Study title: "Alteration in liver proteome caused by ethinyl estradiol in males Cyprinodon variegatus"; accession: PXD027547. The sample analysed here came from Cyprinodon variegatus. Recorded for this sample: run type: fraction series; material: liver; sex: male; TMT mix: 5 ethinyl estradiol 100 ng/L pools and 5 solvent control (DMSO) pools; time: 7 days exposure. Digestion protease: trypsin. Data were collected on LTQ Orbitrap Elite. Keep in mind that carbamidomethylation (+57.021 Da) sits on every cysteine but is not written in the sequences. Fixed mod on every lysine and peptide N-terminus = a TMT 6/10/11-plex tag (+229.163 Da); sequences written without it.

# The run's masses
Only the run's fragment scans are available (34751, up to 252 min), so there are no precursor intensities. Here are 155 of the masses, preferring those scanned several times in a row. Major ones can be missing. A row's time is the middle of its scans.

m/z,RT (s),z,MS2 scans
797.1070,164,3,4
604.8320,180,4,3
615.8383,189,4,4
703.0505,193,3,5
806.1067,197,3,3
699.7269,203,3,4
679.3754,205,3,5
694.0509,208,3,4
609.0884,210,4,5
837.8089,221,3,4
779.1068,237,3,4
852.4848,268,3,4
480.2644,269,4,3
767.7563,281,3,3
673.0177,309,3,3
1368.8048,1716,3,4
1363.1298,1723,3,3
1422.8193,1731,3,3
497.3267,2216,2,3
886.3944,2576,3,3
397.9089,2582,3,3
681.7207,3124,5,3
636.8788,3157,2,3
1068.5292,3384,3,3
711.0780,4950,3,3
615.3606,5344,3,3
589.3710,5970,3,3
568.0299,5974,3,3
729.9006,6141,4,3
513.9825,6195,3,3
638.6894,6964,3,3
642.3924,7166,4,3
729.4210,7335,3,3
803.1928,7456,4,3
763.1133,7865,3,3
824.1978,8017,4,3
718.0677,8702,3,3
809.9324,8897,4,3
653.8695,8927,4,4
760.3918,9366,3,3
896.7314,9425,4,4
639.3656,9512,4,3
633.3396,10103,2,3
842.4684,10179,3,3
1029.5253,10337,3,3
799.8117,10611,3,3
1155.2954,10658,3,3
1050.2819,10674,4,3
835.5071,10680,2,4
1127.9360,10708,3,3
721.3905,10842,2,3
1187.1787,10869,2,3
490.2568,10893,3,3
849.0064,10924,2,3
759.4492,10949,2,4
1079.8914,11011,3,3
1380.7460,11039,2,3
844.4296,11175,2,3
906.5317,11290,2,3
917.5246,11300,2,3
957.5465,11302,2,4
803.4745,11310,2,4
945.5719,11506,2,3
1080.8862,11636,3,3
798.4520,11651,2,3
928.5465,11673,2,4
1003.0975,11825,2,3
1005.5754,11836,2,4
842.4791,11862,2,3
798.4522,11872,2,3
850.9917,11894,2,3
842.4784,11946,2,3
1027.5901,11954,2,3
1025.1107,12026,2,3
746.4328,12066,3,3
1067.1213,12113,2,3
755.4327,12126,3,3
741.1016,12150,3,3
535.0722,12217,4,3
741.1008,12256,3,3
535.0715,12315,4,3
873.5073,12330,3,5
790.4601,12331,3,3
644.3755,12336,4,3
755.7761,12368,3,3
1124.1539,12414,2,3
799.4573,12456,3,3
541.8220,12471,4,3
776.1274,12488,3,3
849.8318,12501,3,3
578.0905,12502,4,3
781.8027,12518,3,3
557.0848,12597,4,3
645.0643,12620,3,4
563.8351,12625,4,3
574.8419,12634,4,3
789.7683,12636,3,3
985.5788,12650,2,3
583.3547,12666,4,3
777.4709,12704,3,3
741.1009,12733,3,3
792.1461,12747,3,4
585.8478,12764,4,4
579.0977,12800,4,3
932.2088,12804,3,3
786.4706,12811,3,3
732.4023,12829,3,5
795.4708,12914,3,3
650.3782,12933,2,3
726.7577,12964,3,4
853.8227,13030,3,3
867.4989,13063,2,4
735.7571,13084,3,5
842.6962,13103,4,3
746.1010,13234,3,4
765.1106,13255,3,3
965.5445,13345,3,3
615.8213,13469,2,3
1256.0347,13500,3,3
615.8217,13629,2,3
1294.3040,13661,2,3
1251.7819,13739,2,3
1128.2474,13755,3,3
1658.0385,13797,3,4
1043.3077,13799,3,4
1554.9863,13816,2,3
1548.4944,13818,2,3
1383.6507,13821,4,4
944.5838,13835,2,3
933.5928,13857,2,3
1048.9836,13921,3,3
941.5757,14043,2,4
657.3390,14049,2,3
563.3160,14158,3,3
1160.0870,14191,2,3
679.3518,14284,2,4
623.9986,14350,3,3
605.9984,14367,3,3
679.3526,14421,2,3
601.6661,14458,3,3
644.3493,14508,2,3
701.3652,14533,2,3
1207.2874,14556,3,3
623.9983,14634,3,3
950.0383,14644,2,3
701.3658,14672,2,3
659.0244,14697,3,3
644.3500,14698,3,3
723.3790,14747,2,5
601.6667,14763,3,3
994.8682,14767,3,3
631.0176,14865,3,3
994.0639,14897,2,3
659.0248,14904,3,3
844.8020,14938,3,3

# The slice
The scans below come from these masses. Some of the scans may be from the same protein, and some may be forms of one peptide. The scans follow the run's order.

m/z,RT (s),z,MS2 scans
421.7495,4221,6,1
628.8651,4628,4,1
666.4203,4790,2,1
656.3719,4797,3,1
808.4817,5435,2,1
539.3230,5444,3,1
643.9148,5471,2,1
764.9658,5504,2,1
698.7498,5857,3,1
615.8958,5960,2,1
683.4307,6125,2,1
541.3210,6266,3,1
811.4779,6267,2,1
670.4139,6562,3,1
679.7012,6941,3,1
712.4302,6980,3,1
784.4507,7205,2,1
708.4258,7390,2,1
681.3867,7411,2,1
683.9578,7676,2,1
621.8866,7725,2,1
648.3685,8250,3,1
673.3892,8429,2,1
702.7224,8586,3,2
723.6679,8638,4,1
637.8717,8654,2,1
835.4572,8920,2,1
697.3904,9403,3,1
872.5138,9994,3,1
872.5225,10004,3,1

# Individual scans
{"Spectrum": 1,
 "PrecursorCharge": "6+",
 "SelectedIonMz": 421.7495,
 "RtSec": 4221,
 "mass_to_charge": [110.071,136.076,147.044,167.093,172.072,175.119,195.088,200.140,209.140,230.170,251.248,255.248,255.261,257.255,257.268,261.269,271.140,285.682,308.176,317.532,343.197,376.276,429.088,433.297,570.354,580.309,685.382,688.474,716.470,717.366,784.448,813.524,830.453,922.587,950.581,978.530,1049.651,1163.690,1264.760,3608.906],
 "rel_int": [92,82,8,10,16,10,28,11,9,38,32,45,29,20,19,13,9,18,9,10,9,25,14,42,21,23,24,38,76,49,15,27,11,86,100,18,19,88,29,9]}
Best hit: EKPHVNIGTIGHVDHGK
How sure: very strong, 99%
From: Elongation factor Tu (A0A3Q2GD18)
Matched peaks:
b4	950.581
immonium H	110.071
b6	1163.690
a4	922.587
b2	716.470
y2	433.297
a2	688.474
tag ion	230.170
GH internal	195.088
b3	813.524
y1	376.276
y4	685.382
y3	570.354
b5	1049.651
y3++	285.682
y7	978.530
y5	784.448
b4+++	317.532
GH-CO internal	167.093
y4++	343.197

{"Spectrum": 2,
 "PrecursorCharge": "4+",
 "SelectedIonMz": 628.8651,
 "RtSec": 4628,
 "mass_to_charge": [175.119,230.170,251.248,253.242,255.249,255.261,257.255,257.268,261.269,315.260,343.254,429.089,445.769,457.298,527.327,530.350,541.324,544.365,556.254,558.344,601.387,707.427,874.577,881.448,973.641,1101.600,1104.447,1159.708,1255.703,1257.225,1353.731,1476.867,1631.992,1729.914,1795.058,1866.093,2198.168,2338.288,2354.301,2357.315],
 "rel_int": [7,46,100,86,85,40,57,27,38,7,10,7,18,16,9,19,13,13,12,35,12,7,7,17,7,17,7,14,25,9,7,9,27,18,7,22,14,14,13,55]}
Best hit: TSKVVADKDYAVTANSR
How sure: strong, 90%
From: L-lactate dehydrogenase (A0A3Q2GQM8)
Matched peaks:
tag ion	230.170
b9	1631.992
b11	1866.093
y8	881.448
b7	1159.708
b4	874.577
y1	175.119
b5	973.641
b10	1795.058
y10	1353.731

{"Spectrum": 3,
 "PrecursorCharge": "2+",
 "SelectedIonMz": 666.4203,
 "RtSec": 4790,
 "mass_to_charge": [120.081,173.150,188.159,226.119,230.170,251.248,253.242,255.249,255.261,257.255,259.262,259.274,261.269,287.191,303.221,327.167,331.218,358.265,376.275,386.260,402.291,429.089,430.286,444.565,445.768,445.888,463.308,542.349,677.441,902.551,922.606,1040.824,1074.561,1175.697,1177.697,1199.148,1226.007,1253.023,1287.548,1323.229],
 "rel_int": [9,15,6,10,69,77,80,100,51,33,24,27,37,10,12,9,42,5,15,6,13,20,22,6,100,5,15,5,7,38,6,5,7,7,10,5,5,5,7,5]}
Best hit: TVPQTISK
How sure: very strong, 98%
From: Enhancer of mRNA-decapping protein 4 (A0A3Q2DT21)
Matched peaks:
tag ion	230.170
b1	331.218
y6	902.551
b2	430.286
y2	463.308
y1	376.275
a2	402.291
a1	303.221
y4	677.441
y1-H2O	358.265

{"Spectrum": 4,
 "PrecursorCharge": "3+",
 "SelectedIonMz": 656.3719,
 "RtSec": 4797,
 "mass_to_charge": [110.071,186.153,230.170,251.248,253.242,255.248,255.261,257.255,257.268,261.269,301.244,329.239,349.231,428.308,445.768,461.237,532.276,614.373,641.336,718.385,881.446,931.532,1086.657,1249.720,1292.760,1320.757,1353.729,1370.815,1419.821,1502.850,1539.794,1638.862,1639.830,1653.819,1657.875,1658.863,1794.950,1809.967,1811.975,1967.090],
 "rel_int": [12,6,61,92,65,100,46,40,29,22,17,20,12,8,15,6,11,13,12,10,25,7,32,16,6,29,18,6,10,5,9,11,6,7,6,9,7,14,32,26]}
Against scan 2, this peptide measures about 545.34 Da lighter. Shared peaks include scan 2's y8 and y10. Shifted by that mass: scan 2's b4 to 329.239 (b1 here), b5 to 428.308 (b2 here), b7 to 614.373 (b4 here), b9 to 1086.657 (b6 here), b10 to 1249.720 (b7 here).
Best hit: VVADKDYAVTANSR
How sure: very strong, 99%
From: L-lactate dehydrogenase (A0A3Q2GQM8)
Matched peaks:
tag ion	230.170
b6	1086.657
b8	1320.757
precursor	1967.090
y8	881.446
b1	329.239
y10	1353.729
a1	301.244
b7	1249.720
b4	614.373
y13	1638.862
b9	1419.821
y7	718.385
y12	1539.794
b2	428.308
a8	1292.760
b10-H2O	1502.850

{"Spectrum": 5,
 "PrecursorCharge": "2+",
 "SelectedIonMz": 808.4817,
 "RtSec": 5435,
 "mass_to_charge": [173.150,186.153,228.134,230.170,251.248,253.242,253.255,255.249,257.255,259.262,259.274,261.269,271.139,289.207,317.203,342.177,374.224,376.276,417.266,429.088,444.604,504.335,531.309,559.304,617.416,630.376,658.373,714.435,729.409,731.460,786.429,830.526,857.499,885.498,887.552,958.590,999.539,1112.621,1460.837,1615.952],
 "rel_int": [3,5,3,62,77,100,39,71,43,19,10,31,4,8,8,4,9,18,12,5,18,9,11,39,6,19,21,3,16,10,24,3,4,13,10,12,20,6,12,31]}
Best hit: SGANVAGVNLQK
How sure: very strong, 99%
From: L-lactate dehydrogenase (A0A3Q2GQM8)
Matched peaks:
tag ion	230.170
b4	559.304
precursor	1615.952
b7	786.429
b5	658.373
b9	999.539
a5	630.376
y1	376.276
b6	729.409
b8	885.498
a3	417.266
y7	958.590
a4	531.309
y6	887.552
y4	731.460
y2	504.335
b2	374.224
b1	317.203
a1	289.207
y3	617.416
b10	1112.621
GVN internal	271.139
GANV internal	342.177
a8	857.499
y5	830.526
y4-NH3	714.435
VAG internal	228.134

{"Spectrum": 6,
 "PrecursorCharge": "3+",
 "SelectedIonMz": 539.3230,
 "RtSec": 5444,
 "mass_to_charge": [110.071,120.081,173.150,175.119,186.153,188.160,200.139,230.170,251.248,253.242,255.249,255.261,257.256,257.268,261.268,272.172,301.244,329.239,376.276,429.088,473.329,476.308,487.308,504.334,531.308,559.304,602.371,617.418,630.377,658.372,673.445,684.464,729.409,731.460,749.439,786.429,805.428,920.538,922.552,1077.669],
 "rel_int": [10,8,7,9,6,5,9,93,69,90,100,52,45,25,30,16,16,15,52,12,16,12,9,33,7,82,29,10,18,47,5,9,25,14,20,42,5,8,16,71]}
Same neutral mass as scan 5, in a different charge state and at about the same time. Recurring here: that scan's b4, b5, b6, b7, y1, y2, y3 and y4.
Best hit: SGANVAGVNLQK
How sure: very strong, 99%
From: L-lactate dehydrogenase (A0A3Q2GQM8)
Matched peaks:
tag ion	230.170
b4	559.304
y1	376.276
b5	658.372
b7	786.429
y2	504.334
b6	729.409
a5	630.377
y4	731.460
y3	617.418
y2-NH3	487.308
a4	531.308

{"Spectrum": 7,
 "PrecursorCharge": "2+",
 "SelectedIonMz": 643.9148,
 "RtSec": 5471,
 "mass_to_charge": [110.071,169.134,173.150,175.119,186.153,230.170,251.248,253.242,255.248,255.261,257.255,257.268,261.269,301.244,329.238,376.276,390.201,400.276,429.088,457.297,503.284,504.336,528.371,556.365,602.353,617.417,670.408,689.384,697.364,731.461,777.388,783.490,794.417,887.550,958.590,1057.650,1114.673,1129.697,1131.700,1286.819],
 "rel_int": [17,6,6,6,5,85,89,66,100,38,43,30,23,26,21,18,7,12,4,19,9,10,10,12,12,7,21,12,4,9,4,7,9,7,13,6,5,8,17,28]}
Relative to scan 6, the neutral mass is about 329.13 Da lighter. The peaks in common include scan 6's y1, y2, y3 and y4. Shifted by that mass: scan 6's b5 to 329.238 (b1 here), b6 to 400.276 (b2 here), b7 to 457.297 (b3 here).
Best hit: VAGVNLQK
How sure: very strong, 99%
From: L-lactate dehydrogenase (A0A3Q2GQM8)
Matched peaks:
tag ion	230.170
precursor	1286.819
a1	301.244
b1	329.238
b5	670.408
b3	457.297
y1	376.276
y7	958.590
b2	400.276
b4	556.365
y2	504.336
a4	528.371
y4	731.461
y6	887.550
b6	783.490
y3	617.417

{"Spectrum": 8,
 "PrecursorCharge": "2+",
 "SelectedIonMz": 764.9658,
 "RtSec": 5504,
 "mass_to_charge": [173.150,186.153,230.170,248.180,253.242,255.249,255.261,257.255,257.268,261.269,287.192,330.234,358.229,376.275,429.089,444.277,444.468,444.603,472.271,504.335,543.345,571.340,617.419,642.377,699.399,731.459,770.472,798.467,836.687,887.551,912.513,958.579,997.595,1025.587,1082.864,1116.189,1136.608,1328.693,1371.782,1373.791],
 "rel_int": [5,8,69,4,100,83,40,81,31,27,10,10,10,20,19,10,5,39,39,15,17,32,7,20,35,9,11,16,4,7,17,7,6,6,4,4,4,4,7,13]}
Relative to scan 6, the neutral mass is about 87.03 Da lighter. Shared peaks include scan 6's y1, y2, y3 and y4. Shifted by that mass: that scan's b4 to 472.271 (b3 here), b5 to 571.340 (b4 here), b6 to 642.377 (b5 here), b7 to 699.399 (b6 here).
Best hit: GANVAGVNLQK
How sure: very strong, 99%
From: L-lactate dehydrogenase (A0A3Q2GQM8)
Matched peaks:
tag ion	230.170
b3	472.271
b6	699.399
b4	571.340
b5	642.377
y1	376.275
b8	912.513
a4	543.345
b7	798.467
y2	504.335
a7	770.472
a2	330.234
b1	287.192
y6++	444.277
b2	358.229
y4	731.459
y7	958.579
y3	617.419
y6	887.551
b9	1025.587
a9	997.595

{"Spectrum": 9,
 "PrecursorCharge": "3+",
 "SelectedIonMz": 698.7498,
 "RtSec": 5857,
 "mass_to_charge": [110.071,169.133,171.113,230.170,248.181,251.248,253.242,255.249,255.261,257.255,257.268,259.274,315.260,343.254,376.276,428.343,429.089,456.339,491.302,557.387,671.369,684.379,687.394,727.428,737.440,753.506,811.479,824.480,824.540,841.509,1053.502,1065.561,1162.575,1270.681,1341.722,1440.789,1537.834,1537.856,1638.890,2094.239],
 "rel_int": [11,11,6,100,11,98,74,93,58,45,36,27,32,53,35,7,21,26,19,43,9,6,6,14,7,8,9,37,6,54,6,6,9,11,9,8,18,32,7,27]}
Best hit: LITPVAGATAEPPRN(deam)K
How sure: very strong, 99%
From: L-lactate dehydrogenase (A0A3Q2GQM8)
Matched peaks:
tag ion	230.170
y5	841.509
b1	343.254
b3	557.387
y5-NH3	824.480
y1	376.276
y13	1537.856
a1	315.260
precursor	2094.239
b2	456.339
y2	491.302
y4-NH3	727.428
y10	1270.681
y11	1341.722
y11++	671.369
y12	1440.789
b5	753.506
a2	428.343
y14	1638.890
b6	824.540

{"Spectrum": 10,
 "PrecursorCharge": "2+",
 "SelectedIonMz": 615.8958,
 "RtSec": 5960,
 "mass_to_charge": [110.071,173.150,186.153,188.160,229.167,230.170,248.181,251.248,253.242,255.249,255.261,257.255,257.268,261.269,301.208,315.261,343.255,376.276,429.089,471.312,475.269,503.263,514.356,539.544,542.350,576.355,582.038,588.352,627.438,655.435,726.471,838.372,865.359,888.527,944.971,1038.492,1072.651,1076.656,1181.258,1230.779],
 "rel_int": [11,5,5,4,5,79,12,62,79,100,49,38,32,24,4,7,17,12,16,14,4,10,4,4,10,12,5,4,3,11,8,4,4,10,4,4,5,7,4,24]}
Best hit: LQALAEK
How sure: weak, 45%
Other contenders: LQAIAEK [weak, 45%]
From: Protein broad-minded (A0A3Q2DIE3)
Matched peaks under the best match:
tag ion	230.170
precursor	1230.779
b1	343.255
b2	471.312
y3	576.355
y1	376.276
b4	655.435
y6	888.527
b3	542.350
b5	726.471
a1	315.261
a3	514.356
a4	627.438

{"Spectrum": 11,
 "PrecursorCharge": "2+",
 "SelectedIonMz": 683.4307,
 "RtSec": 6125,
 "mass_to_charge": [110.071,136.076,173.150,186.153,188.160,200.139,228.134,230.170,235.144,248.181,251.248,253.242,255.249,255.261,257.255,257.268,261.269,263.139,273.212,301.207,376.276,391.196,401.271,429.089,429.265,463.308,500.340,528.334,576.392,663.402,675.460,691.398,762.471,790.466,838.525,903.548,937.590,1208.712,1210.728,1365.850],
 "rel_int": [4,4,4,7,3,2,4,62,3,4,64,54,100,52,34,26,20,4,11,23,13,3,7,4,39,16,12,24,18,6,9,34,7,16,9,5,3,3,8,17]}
Best hit: AQVYVLSK
How sure: very strong, 99%
From: Elongation factor Tu (A0A3Q2GD18)
Matched peaks:
tag ion	230.170
b2	429.265
b4	691.398
b3	528.334
b1	301.207
y3	576.392
precursor	1365.850
b5	790.466
y2	463.308
y1	376.276
a3	500.340
a1	273.212
y4	675.460
y5	838.525
a2	401.271
a5	762.471
a4	663.402
b6	903.548
immonium Y	136.076
y6	937.590
QVY internal	391.196

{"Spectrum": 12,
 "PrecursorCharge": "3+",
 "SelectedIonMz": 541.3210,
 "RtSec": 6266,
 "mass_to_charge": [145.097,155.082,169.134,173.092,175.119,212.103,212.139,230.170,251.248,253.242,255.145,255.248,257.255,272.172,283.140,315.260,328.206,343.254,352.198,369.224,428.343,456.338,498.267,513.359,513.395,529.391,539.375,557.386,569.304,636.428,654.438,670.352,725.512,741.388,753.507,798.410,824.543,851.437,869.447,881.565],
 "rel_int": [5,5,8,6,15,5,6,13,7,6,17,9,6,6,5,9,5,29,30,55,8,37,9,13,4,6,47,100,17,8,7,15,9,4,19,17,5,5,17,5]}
Against scan 9, the neutral mass is about 472.29 Da lighter. Shared peaks include scan 9's b1, b2, b3, b5 and b6. Moved by the same mass: that scan's y5 to 369.224 (y3 here), y10 to 798.410 (y8 here), y11 to 869.447 (y9 here).
Best hit: LITPVAGATAEPPR
How sure: very strong, 99%
From: L-lactate dehydrogenase (A0A3Q2GQM8)
Matched peaks:
b3	557.386
y3	369.224
b3-H2O	539.375
b2	456.338
y3-NH3	352.198
b1	343.254
b5	753.507
y2-NH3	255.145
y5	569.304
y9	869.447
y8	798.410
y6	670.352
y1	175.119
tag ion	230.170
a5	725.512
a1	315.260
y4	498.267
b4-H2O	636.428
a2	428.343
b4	654.438
AT internal	173.092
a3	529.391
y2	272.172
AT-CO internal	145.097
b7	881.565
y9-H2O	851.437
AT-H2O internal	155.082
b6	824.543
y7	741.388

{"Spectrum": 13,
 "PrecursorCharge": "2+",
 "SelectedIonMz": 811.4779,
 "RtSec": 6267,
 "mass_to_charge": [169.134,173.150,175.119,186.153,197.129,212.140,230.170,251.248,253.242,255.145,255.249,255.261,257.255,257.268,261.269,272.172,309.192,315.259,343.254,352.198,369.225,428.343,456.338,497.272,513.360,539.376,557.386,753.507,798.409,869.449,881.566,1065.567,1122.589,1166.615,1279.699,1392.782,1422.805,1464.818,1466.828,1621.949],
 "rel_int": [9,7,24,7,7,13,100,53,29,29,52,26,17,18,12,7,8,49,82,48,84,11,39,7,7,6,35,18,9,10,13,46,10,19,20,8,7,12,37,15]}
The same neutral mass as scan 12, at another charge and at about the same time. Shared peaks include scan 12's b3, b5, b7, y1, y2, y3, y8 and y9.
Best hit: LITPVAGATAEPPR
How sure: very strong, 99%
From: L-lactate dehydrogenase (A0A3Q2GQM8)
Matched peaks:
tag ion	230.170
y3	369.225
b1	343.254
a1	315.259
y3-NH3	352.198
y11	1065.567
b2	456.338
b3	557.386
y2-NH3	255.145
y1	175.119
y13	1279.699
y12	1166.615
b5	753.507
precursor	1621.949
b7	881.566
a2	428.343
y9	869.449
y8	798.409
PV-CO internal	169.134
PVAGAT internal	497.272
y2	272.172
PV internal	197.129
b3-H2O	539.376

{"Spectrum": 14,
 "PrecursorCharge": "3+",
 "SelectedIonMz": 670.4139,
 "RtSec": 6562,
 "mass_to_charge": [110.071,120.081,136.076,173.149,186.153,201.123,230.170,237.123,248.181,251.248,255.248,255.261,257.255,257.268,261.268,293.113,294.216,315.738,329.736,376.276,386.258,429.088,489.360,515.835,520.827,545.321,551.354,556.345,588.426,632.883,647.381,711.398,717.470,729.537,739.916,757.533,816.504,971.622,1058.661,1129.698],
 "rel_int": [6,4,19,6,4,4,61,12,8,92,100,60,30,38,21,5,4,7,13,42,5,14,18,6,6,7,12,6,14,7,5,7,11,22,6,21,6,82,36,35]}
Best hit: KAVVDSAYEVIK
How sure: very strong, 99%
From: L-lactate dehydrogenase (A0A3Q2GQM8)
Matched peaks:
b5	971.622
tag ion	230.170
y1	376.276
b6	1058.661
b7	1129.698
a3	729.537
b3	757.533
immonium Y	136.076
y2	489.360
y3	588.426
b2++	329.736
y4	717.470
b9++	711.398
b6-H2O++	520.827
b7-H2O++	556.345
b1++	294.216

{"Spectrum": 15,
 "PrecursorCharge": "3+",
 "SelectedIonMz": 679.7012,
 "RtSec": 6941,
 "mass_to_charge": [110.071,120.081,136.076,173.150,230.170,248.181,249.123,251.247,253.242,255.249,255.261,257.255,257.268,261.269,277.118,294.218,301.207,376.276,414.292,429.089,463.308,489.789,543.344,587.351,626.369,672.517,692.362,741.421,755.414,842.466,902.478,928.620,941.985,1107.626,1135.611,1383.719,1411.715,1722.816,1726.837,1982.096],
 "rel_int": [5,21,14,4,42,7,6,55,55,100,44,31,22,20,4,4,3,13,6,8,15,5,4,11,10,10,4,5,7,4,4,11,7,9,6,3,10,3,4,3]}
Best hit: FARPGTFEFEYSK
How sure: strong, 90%
From: Splicing factor proline/glutamine-rich (A0A3Q2DCP4)
Matched peaks:
tag ion	230.170
immonium F	120.081
y2	463.308
immonium Y	136.076
y1	376.276
b3-NH3	587.351
y3	626.369
b10	1411.715
y4	755.414
b8	1135.611
b5-NH3	741.421
y5	902.478
b6-NH3	842.466
a10	1383.719

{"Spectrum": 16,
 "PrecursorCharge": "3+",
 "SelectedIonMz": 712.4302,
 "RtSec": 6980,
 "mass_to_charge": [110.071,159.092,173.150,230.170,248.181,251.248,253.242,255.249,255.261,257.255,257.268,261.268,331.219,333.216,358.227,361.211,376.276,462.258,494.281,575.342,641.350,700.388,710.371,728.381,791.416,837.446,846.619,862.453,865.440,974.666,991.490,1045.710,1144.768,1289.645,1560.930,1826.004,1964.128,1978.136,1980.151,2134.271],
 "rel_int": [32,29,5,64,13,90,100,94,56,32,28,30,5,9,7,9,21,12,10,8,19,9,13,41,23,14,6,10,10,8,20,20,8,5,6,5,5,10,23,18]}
Best hit: MTLTDAEVAQLKK
How sure: very strong, 99%
From: L-lactate dehydrogenase (A0A3Q2GQM8)
Matched peaks:
tag ion	230.170
b5	791.416
y1	376.276
b7	991.490
y5	1045.710
b2	462.258
b6	862.453
a1	333.216
b1	361.211
y6	1144.768
b3	575.342
y4	974.666
y3	846.619
y10	1560.930
b10	1289.645

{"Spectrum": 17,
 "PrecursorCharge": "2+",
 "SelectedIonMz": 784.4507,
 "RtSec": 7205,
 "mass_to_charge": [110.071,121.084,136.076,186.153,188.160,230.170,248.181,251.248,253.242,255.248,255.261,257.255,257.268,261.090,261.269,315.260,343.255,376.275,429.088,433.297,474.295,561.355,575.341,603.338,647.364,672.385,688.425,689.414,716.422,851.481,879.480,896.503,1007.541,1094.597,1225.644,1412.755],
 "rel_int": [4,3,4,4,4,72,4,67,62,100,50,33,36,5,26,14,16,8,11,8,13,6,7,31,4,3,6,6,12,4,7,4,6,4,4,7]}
Best hit: LMELYQQGK
How sure: very strong, 99%
From: Vesicle amine transport 1 (A0A3Q2DHR2)
Matched peaks:
tag ion	230.170
b3	603.338
b1	343.255
a1	315.260
b2	474.295
b4	716.422
y2	433.297
y1	376.275
a3	575.341
b5	879.480
y3	561.355
y4	689.414
b6	1007.541
a4	688.425
immonium Y	136.076
y7	1094.597
y8	1225.644
y4-NH3	672.385

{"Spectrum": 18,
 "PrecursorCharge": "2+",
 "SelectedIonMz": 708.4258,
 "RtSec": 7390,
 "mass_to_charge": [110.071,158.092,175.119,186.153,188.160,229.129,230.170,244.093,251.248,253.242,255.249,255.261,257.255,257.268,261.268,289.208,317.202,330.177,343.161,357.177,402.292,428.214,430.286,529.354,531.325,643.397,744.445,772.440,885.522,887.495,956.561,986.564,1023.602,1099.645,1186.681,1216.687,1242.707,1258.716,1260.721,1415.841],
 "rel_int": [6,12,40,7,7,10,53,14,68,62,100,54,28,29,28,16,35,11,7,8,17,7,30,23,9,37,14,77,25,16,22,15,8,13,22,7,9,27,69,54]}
Best hit: SLVNELALTAR
How sure: very strong, 99%
From: Delta(3,5)-Delta(2,4)-dienoyl-CoA isomerase, mitochondrial (A0A3Q2EFD2)
Matched peaks:
b5	772.440
precursor	1415.841
tag ion	230.170
y1	175.119
b4	643.397
b1	317.202
b2	430.286
b6	885.522
b3	529.354
b7	956.561
a2	402.292
a1	289.208
y8	887.495
y9	986.564
a5	744.445
y10	1099.645
y1-NH3	158.092
y3-NH3	330.177
y2-NH3	229.129
y5	531.325
NEL internal	357.177
VNE internal	343.161
NELA internal	428.214

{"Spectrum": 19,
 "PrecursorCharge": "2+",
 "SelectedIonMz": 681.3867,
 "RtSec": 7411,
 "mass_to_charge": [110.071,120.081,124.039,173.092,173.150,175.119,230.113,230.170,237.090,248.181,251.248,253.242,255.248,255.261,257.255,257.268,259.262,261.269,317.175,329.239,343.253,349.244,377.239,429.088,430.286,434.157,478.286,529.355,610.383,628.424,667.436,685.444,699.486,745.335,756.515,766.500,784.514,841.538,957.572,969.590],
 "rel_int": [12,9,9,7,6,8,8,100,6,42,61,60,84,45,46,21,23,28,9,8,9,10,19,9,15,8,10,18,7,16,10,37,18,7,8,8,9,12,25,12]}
Best hit: VTVVGVGQVGM(ox)A
How sure: very strong, 99%
From: L-lactate dehydrogenase (A0A3Q2GQM8)
Matched peaks:
tag ion	230.170
b5	685.444
b3	529.355
b4	628.424
b2	430.286
b7	841.538
b8	969.590
b5-H2O	667.436
b6	784.514
b1	329.239
y3-CH4SO	230.113
b6-H2O	766.500
a6	756.515
y2-CH4SO	173.092
y2	237.090

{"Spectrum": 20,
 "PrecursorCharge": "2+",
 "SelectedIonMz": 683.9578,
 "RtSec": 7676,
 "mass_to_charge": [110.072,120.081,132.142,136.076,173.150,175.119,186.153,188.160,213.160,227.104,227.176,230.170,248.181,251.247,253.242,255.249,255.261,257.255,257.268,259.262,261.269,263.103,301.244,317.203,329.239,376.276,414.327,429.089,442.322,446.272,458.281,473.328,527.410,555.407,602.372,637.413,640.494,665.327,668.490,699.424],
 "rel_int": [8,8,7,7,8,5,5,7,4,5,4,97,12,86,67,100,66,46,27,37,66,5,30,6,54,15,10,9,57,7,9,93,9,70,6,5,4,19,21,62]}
Best hit: VILIPEPK
How sure: very strong, 99%
From: Vesicle amine transport 1 (A0A3Q2DHR2)
Matched peaks:
tag ion	230.170
y2	473.328
b3	555.407
y4	699.424
b2	442.322
b1	329.239
a1	301.244
b4	668.490
y1	376.276
a2	414.327
a3	527.410
y3	602.372
a4	640.494

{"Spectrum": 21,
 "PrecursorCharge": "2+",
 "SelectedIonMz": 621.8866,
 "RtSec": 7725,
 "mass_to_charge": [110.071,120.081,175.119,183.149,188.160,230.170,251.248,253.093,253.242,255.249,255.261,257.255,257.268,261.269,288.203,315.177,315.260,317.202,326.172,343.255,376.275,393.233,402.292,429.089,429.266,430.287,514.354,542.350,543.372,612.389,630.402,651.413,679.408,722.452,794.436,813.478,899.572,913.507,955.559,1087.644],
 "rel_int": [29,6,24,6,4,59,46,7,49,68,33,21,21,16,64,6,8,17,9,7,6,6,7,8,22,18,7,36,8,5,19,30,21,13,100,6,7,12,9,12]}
Best hit: SIISPLDLR
How sure: strong, 85%
From: Protein kinase N2a (A0A3Q2CC79)
Matched peaks:
y2	288.203
tag ion	230.170
y1	175.119
b4	630.402
b2	430.287
b1	317.202
PLD internal	326.172
b7	955.559
b3	543.372
a2	402.292
y7	813.478
b4-H2O	612.389

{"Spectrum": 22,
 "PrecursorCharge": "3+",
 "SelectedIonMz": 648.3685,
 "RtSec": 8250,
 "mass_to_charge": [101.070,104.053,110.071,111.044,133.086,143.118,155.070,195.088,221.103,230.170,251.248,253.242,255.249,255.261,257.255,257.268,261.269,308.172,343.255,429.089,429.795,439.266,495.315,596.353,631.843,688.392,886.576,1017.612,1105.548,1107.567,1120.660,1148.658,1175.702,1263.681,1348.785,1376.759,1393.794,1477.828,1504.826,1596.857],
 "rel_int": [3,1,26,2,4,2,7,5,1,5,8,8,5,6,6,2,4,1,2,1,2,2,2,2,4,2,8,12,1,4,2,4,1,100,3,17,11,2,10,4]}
Best hit: LKGEMMDLQHGLL
How sure: very strong, 99%
From: L-lactate dehydrogenase (A0A3Q2GQM8)
Matched peaks:
b7	1263.681
immonium H	110.071
b8	1376.759
b5	1017.612
b9	1504.826
b4	886.576
HG internal	195.088
tag ion	230.170
b6	1148.658
immonium Q	101.070
a6	1120.660
y4	439.266
b1	343.255
immonium M	104.053
HGL internal	308.172

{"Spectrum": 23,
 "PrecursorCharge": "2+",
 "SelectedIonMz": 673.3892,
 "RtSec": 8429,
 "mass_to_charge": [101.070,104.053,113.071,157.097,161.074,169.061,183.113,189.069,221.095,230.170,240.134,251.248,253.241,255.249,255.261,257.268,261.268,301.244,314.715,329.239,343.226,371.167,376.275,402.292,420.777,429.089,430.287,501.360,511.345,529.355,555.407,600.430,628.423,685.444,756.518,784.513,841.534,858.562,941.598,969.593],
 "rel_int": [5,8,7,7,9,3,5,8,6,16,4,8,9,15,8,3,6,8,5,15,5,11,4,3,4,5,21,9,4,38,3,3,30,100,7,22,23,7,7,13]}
Compared with scan 19, the neutral mass is about 16.00 Da lighter. Shared peaks include scan 19's b1, b2, b3, b4, b5, b6, b7 and b8. Shifted by that mass: scan 19's y2 to 221.095.
Best hit: VTVVGVGQVGMA
How sure: very strong, 99%
From: L-lactate dehydrogenase (A0A3Q2GQM8)
Matched peaks:
b5	685.444
b3	529.355
b4	628.423
b7	841.534
b6	784.513
b2	430.287
tag ion	230.170
b1	329.239
b8	969.593
GM-CO internal	161.074
a3	501.360
immonium M	104.053
a1	301.244
GM internal	189.069
a6	756.518
VG internal	157.097
a8	941.598
y2	221.095
immonium Q	101.070
b3-H2O	511.345
a4	600.430
a2	402.292

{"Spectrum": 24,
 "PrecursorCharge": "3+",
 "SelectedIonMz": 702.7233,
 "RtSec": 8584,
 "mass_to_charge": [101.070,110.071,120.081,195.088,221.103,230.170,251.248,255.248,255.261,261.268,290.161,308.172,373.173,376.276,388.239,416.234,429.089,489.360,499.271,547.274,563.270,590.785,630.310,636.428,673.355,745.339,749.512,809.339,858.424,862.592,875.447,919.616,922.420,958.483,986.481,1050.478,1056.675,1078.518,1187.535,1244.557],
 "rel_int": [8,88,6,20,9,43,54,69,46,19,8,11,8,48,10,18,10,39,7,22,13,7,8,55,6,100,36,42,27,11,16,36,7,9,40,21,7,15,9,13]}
Best hit: GEM(ox)MDLQHGLLFLK
How sure: weak, 55%
Other contenders: GEMM(ox)DLQHGLLFLK [weak, 45%]
From: L-lactate dehydrogenase (A0A3Q2GQM8)
Matched peaks under the best match:
b5-CH4SO	745.339
immonium H	110.071
y3	636.428
y1	376.276
tag ion	230.170
b5	809.339
b7-CH4SO	986.481
y2	489.360
y6	919.616
y4	749.512
b6-CH4SO	858.424
b7	1050.478
HG internal	195.088
b2	416.234
b3	563.270
b9	1244.557
y5	862.592
HGL internal	308.172
a2	388.239
b8	1187.535
immonium Q	101.070
b4-CH4SO	630.310
y7	1056.675
b6	922.420
b3-CH4SO	499.271
immonium F	120.081

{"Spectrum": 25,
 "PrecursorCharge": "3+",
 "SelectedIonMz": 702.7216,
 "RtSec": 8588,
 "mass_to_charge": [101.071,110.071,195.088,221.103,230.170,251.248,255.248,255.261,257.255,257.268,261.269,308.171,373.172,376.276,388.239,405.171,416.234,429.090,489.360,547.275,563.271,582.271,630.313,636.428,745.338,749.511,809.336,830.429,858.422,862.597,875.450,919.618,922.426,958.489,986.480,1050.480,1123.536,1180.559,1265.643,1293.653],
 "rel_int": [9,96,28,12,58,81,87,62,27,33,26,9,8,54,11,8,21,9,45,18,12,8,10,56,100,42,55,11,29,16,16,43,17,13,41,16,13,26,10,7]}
Best hit: GEMM(ox)DLQHGLLFLK
How sure: moderate, 80%
Other contenders: GEM(ox)MDLQHGLLFLK [very weak, 20%]
From: L-lactate dehydrogenase (A0A3Q2GQM8)
Matched peaks under the best match:
b5-CH4SO	745.338
immonium H	110.071
tag ion	230.170
y3	636.428
b5	809.336
y1	376.276
y2	489.360
y6	919.618
y4	749.511
b7-CH4SO	986.480
b6-CH4SO	858.422
b9-CH4SO	1180.559
b2	416.234
b3	547.275
b6	922.426
y5	862.597
b7	1050.480
b8-CH4SO	1123.536
a2	388.239
b4-CH4SO	630.313
HGL internal	308.171
immonium Q	101.071
b10-CH4SO	1293.653

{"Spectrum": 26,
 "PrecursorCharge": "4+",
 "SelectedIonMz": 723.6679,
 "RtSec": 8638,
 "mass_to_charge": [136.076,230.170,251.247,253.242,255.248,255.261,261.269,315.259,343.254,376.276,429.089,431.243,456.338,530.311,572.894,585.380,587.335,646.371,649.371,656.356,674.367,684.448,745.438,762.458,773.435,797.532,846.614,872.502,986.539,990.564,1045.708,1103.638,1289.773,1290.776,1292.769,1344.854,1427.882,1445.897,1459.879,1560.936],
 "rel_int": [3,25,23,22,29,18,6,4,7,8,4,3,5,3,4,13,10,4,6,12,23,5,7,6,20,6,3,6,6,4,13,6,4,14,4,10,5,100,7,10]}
Against scan 16, the neutral mass is about 756.37 Da heavier. Recurring here: scan 16's y1, y3, y5 and y10.
Best hit: GSGVGSVVNMTLTDAEVAQLKK
How sure: very strong, 99%
From: L-lactate dehydrogenase (A0A3Q2GQM8)
Matched peaks:
tag ion	230.170
b6	674.367
b7	773.435
y5	1045.708
b6-H2O	656.356
b5	587.335
y8	1344.854
y10	1560.936
y1	376.276
a7	745.438
y9	1459.879
b9	986.539
b8	872.502
y6++	572.894
a6	646.371
b4	530.311
b3	431.243
y3	846.614

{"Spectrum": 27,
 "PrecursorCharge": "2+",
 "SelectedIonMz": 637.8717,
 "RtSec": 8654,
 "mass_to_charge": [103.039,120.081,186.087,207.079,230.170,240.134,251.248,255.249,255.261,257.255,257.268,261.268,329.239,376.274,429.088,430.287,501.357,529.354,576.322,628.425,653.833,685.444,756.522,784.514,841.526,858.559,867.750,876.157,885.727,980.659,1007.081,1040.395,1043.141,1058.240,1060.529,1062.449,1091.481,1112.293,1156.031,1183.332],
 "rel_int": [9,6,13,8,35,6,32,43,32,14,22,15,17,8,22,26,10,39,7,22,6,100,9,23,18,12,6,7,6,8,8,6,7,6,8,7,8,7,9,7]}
Compared with scan 23, the neutral mass is about 71.03 Da lighter. Recurring here: scan 23's b1, b2, b3, b4, b5 and b6.
Best hit: VTVVGVGQVGM
How sure: very strong, 99%
From: L-lactate dehydrogenase (A0A3Q2GQM8)
Matched peaks:
b5	685.444
b3	529.354
tag ion	230.170
b2	430.287
b6	784.514
b4	628.425
b1	329.239
GQ internal	186.087
a3	501.357
a6	756.522
y2	207.079

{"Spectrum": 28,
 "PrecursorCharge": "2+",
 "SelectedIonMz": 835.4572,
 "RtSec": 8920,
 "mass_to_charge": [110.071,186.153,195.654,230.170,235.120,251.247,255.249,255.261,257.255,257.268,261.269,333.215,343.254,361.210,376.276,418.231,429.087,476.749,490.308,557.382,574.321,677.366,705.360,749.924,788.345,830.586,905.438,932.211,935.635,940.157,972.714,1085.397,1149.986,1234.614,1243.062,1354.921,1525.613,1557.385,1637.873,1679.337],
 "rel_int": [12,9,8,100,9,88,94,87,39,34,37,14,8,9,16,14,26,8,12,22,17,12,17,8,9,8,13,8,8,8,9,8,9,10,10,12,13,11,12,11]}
Best hit: MGVGMAEFLEK
How sure: strong, 90%
From: Squalene synthase (A0A3Q2DIK4)
Matched peaks:
tag ion	230.170
b5	705.360
b4	574.321
y1	376.276
b2	418.231
a1	333.215
b7	905.438
a5	677.366
b1	361.210

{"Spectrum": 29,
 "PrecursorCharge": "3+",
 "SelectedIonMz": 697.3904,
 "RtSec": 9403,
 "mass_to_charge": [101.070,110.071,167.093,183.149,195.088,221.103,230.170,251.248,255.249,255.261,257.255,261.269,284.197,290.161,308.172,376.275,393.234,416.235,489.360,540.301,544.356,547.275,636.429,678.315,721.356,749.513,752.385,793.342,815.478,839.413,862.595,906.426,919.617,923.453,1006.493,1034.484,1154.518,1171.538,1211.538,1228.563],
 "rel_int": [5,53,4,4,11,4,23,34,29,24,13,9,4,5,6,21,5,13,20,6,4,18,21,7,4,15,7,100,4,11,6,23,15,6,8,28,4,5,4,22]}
Best hit: GEMMDLQHGLLFLK
How sure: very strong, 99%
From: L-lactate dehydrogenase (A0A3Q2GQM8)
Matched peaks:
b5	793.342
immonium H	110.071
b7	1034.484
tag ion	230.170
b6	906.426
b9	1228.563
y3	636.429
y1	376.275
y2	489.360
b3	547.275
y4	749.513
y6	919.617
b2	416.235
HG internal	195.088
a7	1006.493
b4	678.315
y5	862.595
HGL internal	308.172
immonium Q	101.070
b8	1171.538
b8-NH3	1154.518
b9-NH3	1211.538
GLL internal	284.197
HG-CO internal	167.093

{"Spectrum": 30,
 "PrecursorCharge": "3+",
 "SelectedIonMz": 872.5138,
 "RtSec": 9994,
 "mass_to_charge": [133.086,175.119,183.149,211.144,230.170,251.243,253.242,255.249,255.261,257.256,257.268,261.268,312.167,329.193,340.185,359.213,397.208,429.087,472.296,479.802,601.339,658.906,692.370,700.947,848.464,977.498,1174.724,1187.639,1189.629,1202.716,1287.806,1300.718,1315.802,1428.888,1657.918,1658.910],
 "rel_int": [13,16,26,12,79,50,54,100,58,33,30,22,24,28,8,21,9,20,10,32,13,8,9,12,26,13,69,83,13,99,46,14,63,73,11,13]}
Best hit: ELEKPFLLPIEGVYSIPGR
How sure: very strong, 99%
From: Elongation factor Tu (A0A3Q2GD18)
Matched peaks:
b6	1202.716
y11	1187.639
tag ion	230.170
b8	1428.888
a6	1174.724
b7	1315.802
a7	1287.806
b4++	479.802
y3	329.193
y8	848.464
LP-CO internal	183.149
y3-NH3	312.167
b1	359.213
y1	175.119
y12	1300.718
y15 isotope	1658.910
b3	601.339
y9	977.498
LP internal	211.144
y15	1657.918
b2	472.296
y6	692.370
PIEG internal	397.208
PIE internal	340.185

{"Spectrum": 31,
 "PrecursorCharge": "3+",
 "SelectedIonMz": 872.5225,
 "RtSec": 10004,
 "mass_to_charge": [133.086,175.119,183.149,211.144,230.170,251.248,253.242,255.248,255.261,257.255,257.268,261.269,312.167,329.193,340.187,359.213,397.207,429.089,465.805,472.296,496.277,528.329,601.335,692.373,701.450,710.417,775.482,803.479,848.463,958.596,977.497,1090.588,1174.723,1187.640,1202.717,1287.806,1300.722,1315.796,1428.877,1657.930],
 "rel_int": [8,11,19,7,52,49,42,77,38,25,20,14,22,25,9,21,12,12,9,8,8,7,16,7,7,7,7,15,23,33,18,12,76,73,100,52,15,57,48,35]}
The same precursor as scan 30 and at about the same time. Recurring here: that scan's y1, y3, y6, y8, y9, y11, y12 and y15.
Best hit: ELEKPFLLPIEGVYSIPGR
How sure: strong, 90%
From: Elongation factor Tu (A0A3Q2GD18)
Matched peaks:
b6	1202.717
a6	1174.723
y11	1187.640
b7	1315.796
a7	1287.806
tag ion	230.170
b8	1428.877
y15	1657.930
b4	958.596
y3	329.193
y8	848.463
y3-NH3	312.167
b1	359.213
LP-CO internal	183.149
y9	977.497
b3	601.335
y12	1300.722
y10	1090.588
PIEG internal	397.207
y1	175.119
PIE internal	340.187
PIEGV internal	496.277
b2	472.296
LP internal	211.144
b5++	528.329
y6	692.373

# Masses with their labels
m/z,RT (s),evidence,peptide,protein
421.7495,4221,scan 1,EKPHVNIGTIGHVDHGK,Elongation factor Tu (A0A3Q2GD18)
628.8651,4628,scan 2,TSKVVADKDYAVTANSR,L-lactate dehydrogenase (A0A3Q2GQM8)
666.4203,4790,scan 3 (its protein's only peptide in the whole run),TVPQTISK,Enhancer of mRNA-decapping protein 4 (A0A3Q2DT21) (rests on one peptide)
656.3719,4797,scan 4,VVADKDYAVTANSR,L-lactate dehydrogenase (A0A3Q2GQM8)
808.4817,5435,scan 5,SGANVAGVNLQK,L-lactate dehydrogenase (A0A3Q2GQM8)
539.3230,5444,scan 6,SGANVAGVNLQK,L-lactate dehydrogenase (A0A3Q2GQM8)
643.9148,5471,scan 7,VAGVNLQK,L-lactate dehydrogenase (A0A3Q2GQM8)
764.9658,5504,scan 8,GANVAGVNLQK,L-lactate dehydrogenase (A0A3Q2GQM8)
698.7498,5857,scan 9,LITPVAGATAEPPRN(deam)K,L-lactate dehydrogenase (A0A3Q2GQM8)
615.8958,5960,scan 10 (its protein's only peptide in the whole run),LQALAEK (I or L uncertain),Protein broad-minded (A0A3Q2DIE3) (rests on one peptide)
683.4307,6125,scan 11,AQVYVLSK,Elongation factor Tu (A0A3Q2GD18)
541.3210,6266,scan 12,LITPVAGATAEPPR,L-lactate dehydrogenase (A0A3Q2GQM8)
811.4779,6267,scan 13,LITPVAGATAEPPR,L-lactate dehydrogenase (A0A3Q2GQM8)
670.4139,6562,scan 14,KAVVDSAYEVIK,L-lactate dehydrogenase (A0A3Q2GQM8)
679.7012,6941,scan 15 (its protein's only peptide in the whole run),FARPGTFEFEYSK,Splicing factor proline/glutamine-rich (A0A3Q2DCP4) (rests on one peptide)
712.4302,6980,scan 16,MTLTDAEVAQLKK,L-lactate dehydrogenase (A0A3Q2GQM8)
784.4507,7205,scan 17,LMELYQQGK,Vesicle amine transport 1 (A0A3Q2DHR2)
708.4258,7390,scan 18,SLVNELALTAR,"Delta(3,5)-Delta(2,4)-dienoyl-CoA isomerase, mitochondrial (A0A3Q2EFD2)"
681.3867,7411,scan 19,VTVVGVGQVGM(ox)A,L-lactate dehydrogenase (A0A3Q2GQM8)
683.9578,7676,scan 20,VILIPEPK,Vesicle amine transport 1 (A0A3Q2DHR2)
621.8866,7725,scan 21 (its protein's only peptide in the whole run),SIISPLDLR,Protein kinase N2a (A0A3Q2CC79) (rests on one peptide)
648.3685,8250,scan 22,LKGEMMDLQHGLL,L-lactate dehydrogenase (A0A3Q2GQM8)
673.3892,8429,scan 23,VTVVGVGQVGMA,L-lactate dehydrogenase (A0A3Q2GQM8)
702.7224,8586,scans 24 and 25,GEMM(ox)DLQHGLLFLK (site uncertain),L-lactate dehydrogenase (A0A3Q2GQM8)
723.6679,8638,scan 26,GSGVGSVVNMTLTDAEVAQLKK,L-lactate dehydrogenase (A0A3Q2GQM8)
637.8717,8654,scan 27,VTVVGVGQVGM,L-lactate dehydrogenase (A0A3Q2GQM8)
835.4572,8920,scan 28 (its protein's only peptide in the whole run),MGVGMAEFLEK,Squalene synthase (A0A3Q2DIK4) (rests on one peptide)
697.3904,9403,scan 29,GEMMDLQHGLLFLK,L-lactate dehydrogenase (A0A3Q2GQM8)
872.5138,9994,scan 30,ELEKPFLLPIEGVYSIPGR,Elongation factor Tu (A0A3Q2GD18)
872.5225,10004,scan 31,ELEKPFLLPIEGVYSIPGR,Elongation factor Tu (A0A3Q2GD18)

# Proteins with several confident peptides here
- Scans 1, 11, 30 and 31: 3 peptides of Elongation factor Tu (A0A3Q2GD18). These scans cover residues 49-65, 248-266 and 349-356 of its 446 residues.
- Scans 2, 4, 5, 6, 7, 8, 9, 12, 13, 14, 16, 19, 22, 23, 24, 25, 26, 27 and 29: 14 peptides of L-lactate dehydrogenase (A0A3Q2GQM8). These scans cover residues 8-35, 59-91, 203-214, 233-244 and 298-319 of its 334 residues.
- Scans 17 and 20: 2 peptides of Vesicle amine transport 1 (A0A3Q2DHR2). These scans cover residues 346-354 and 384-391 of its 430 residues.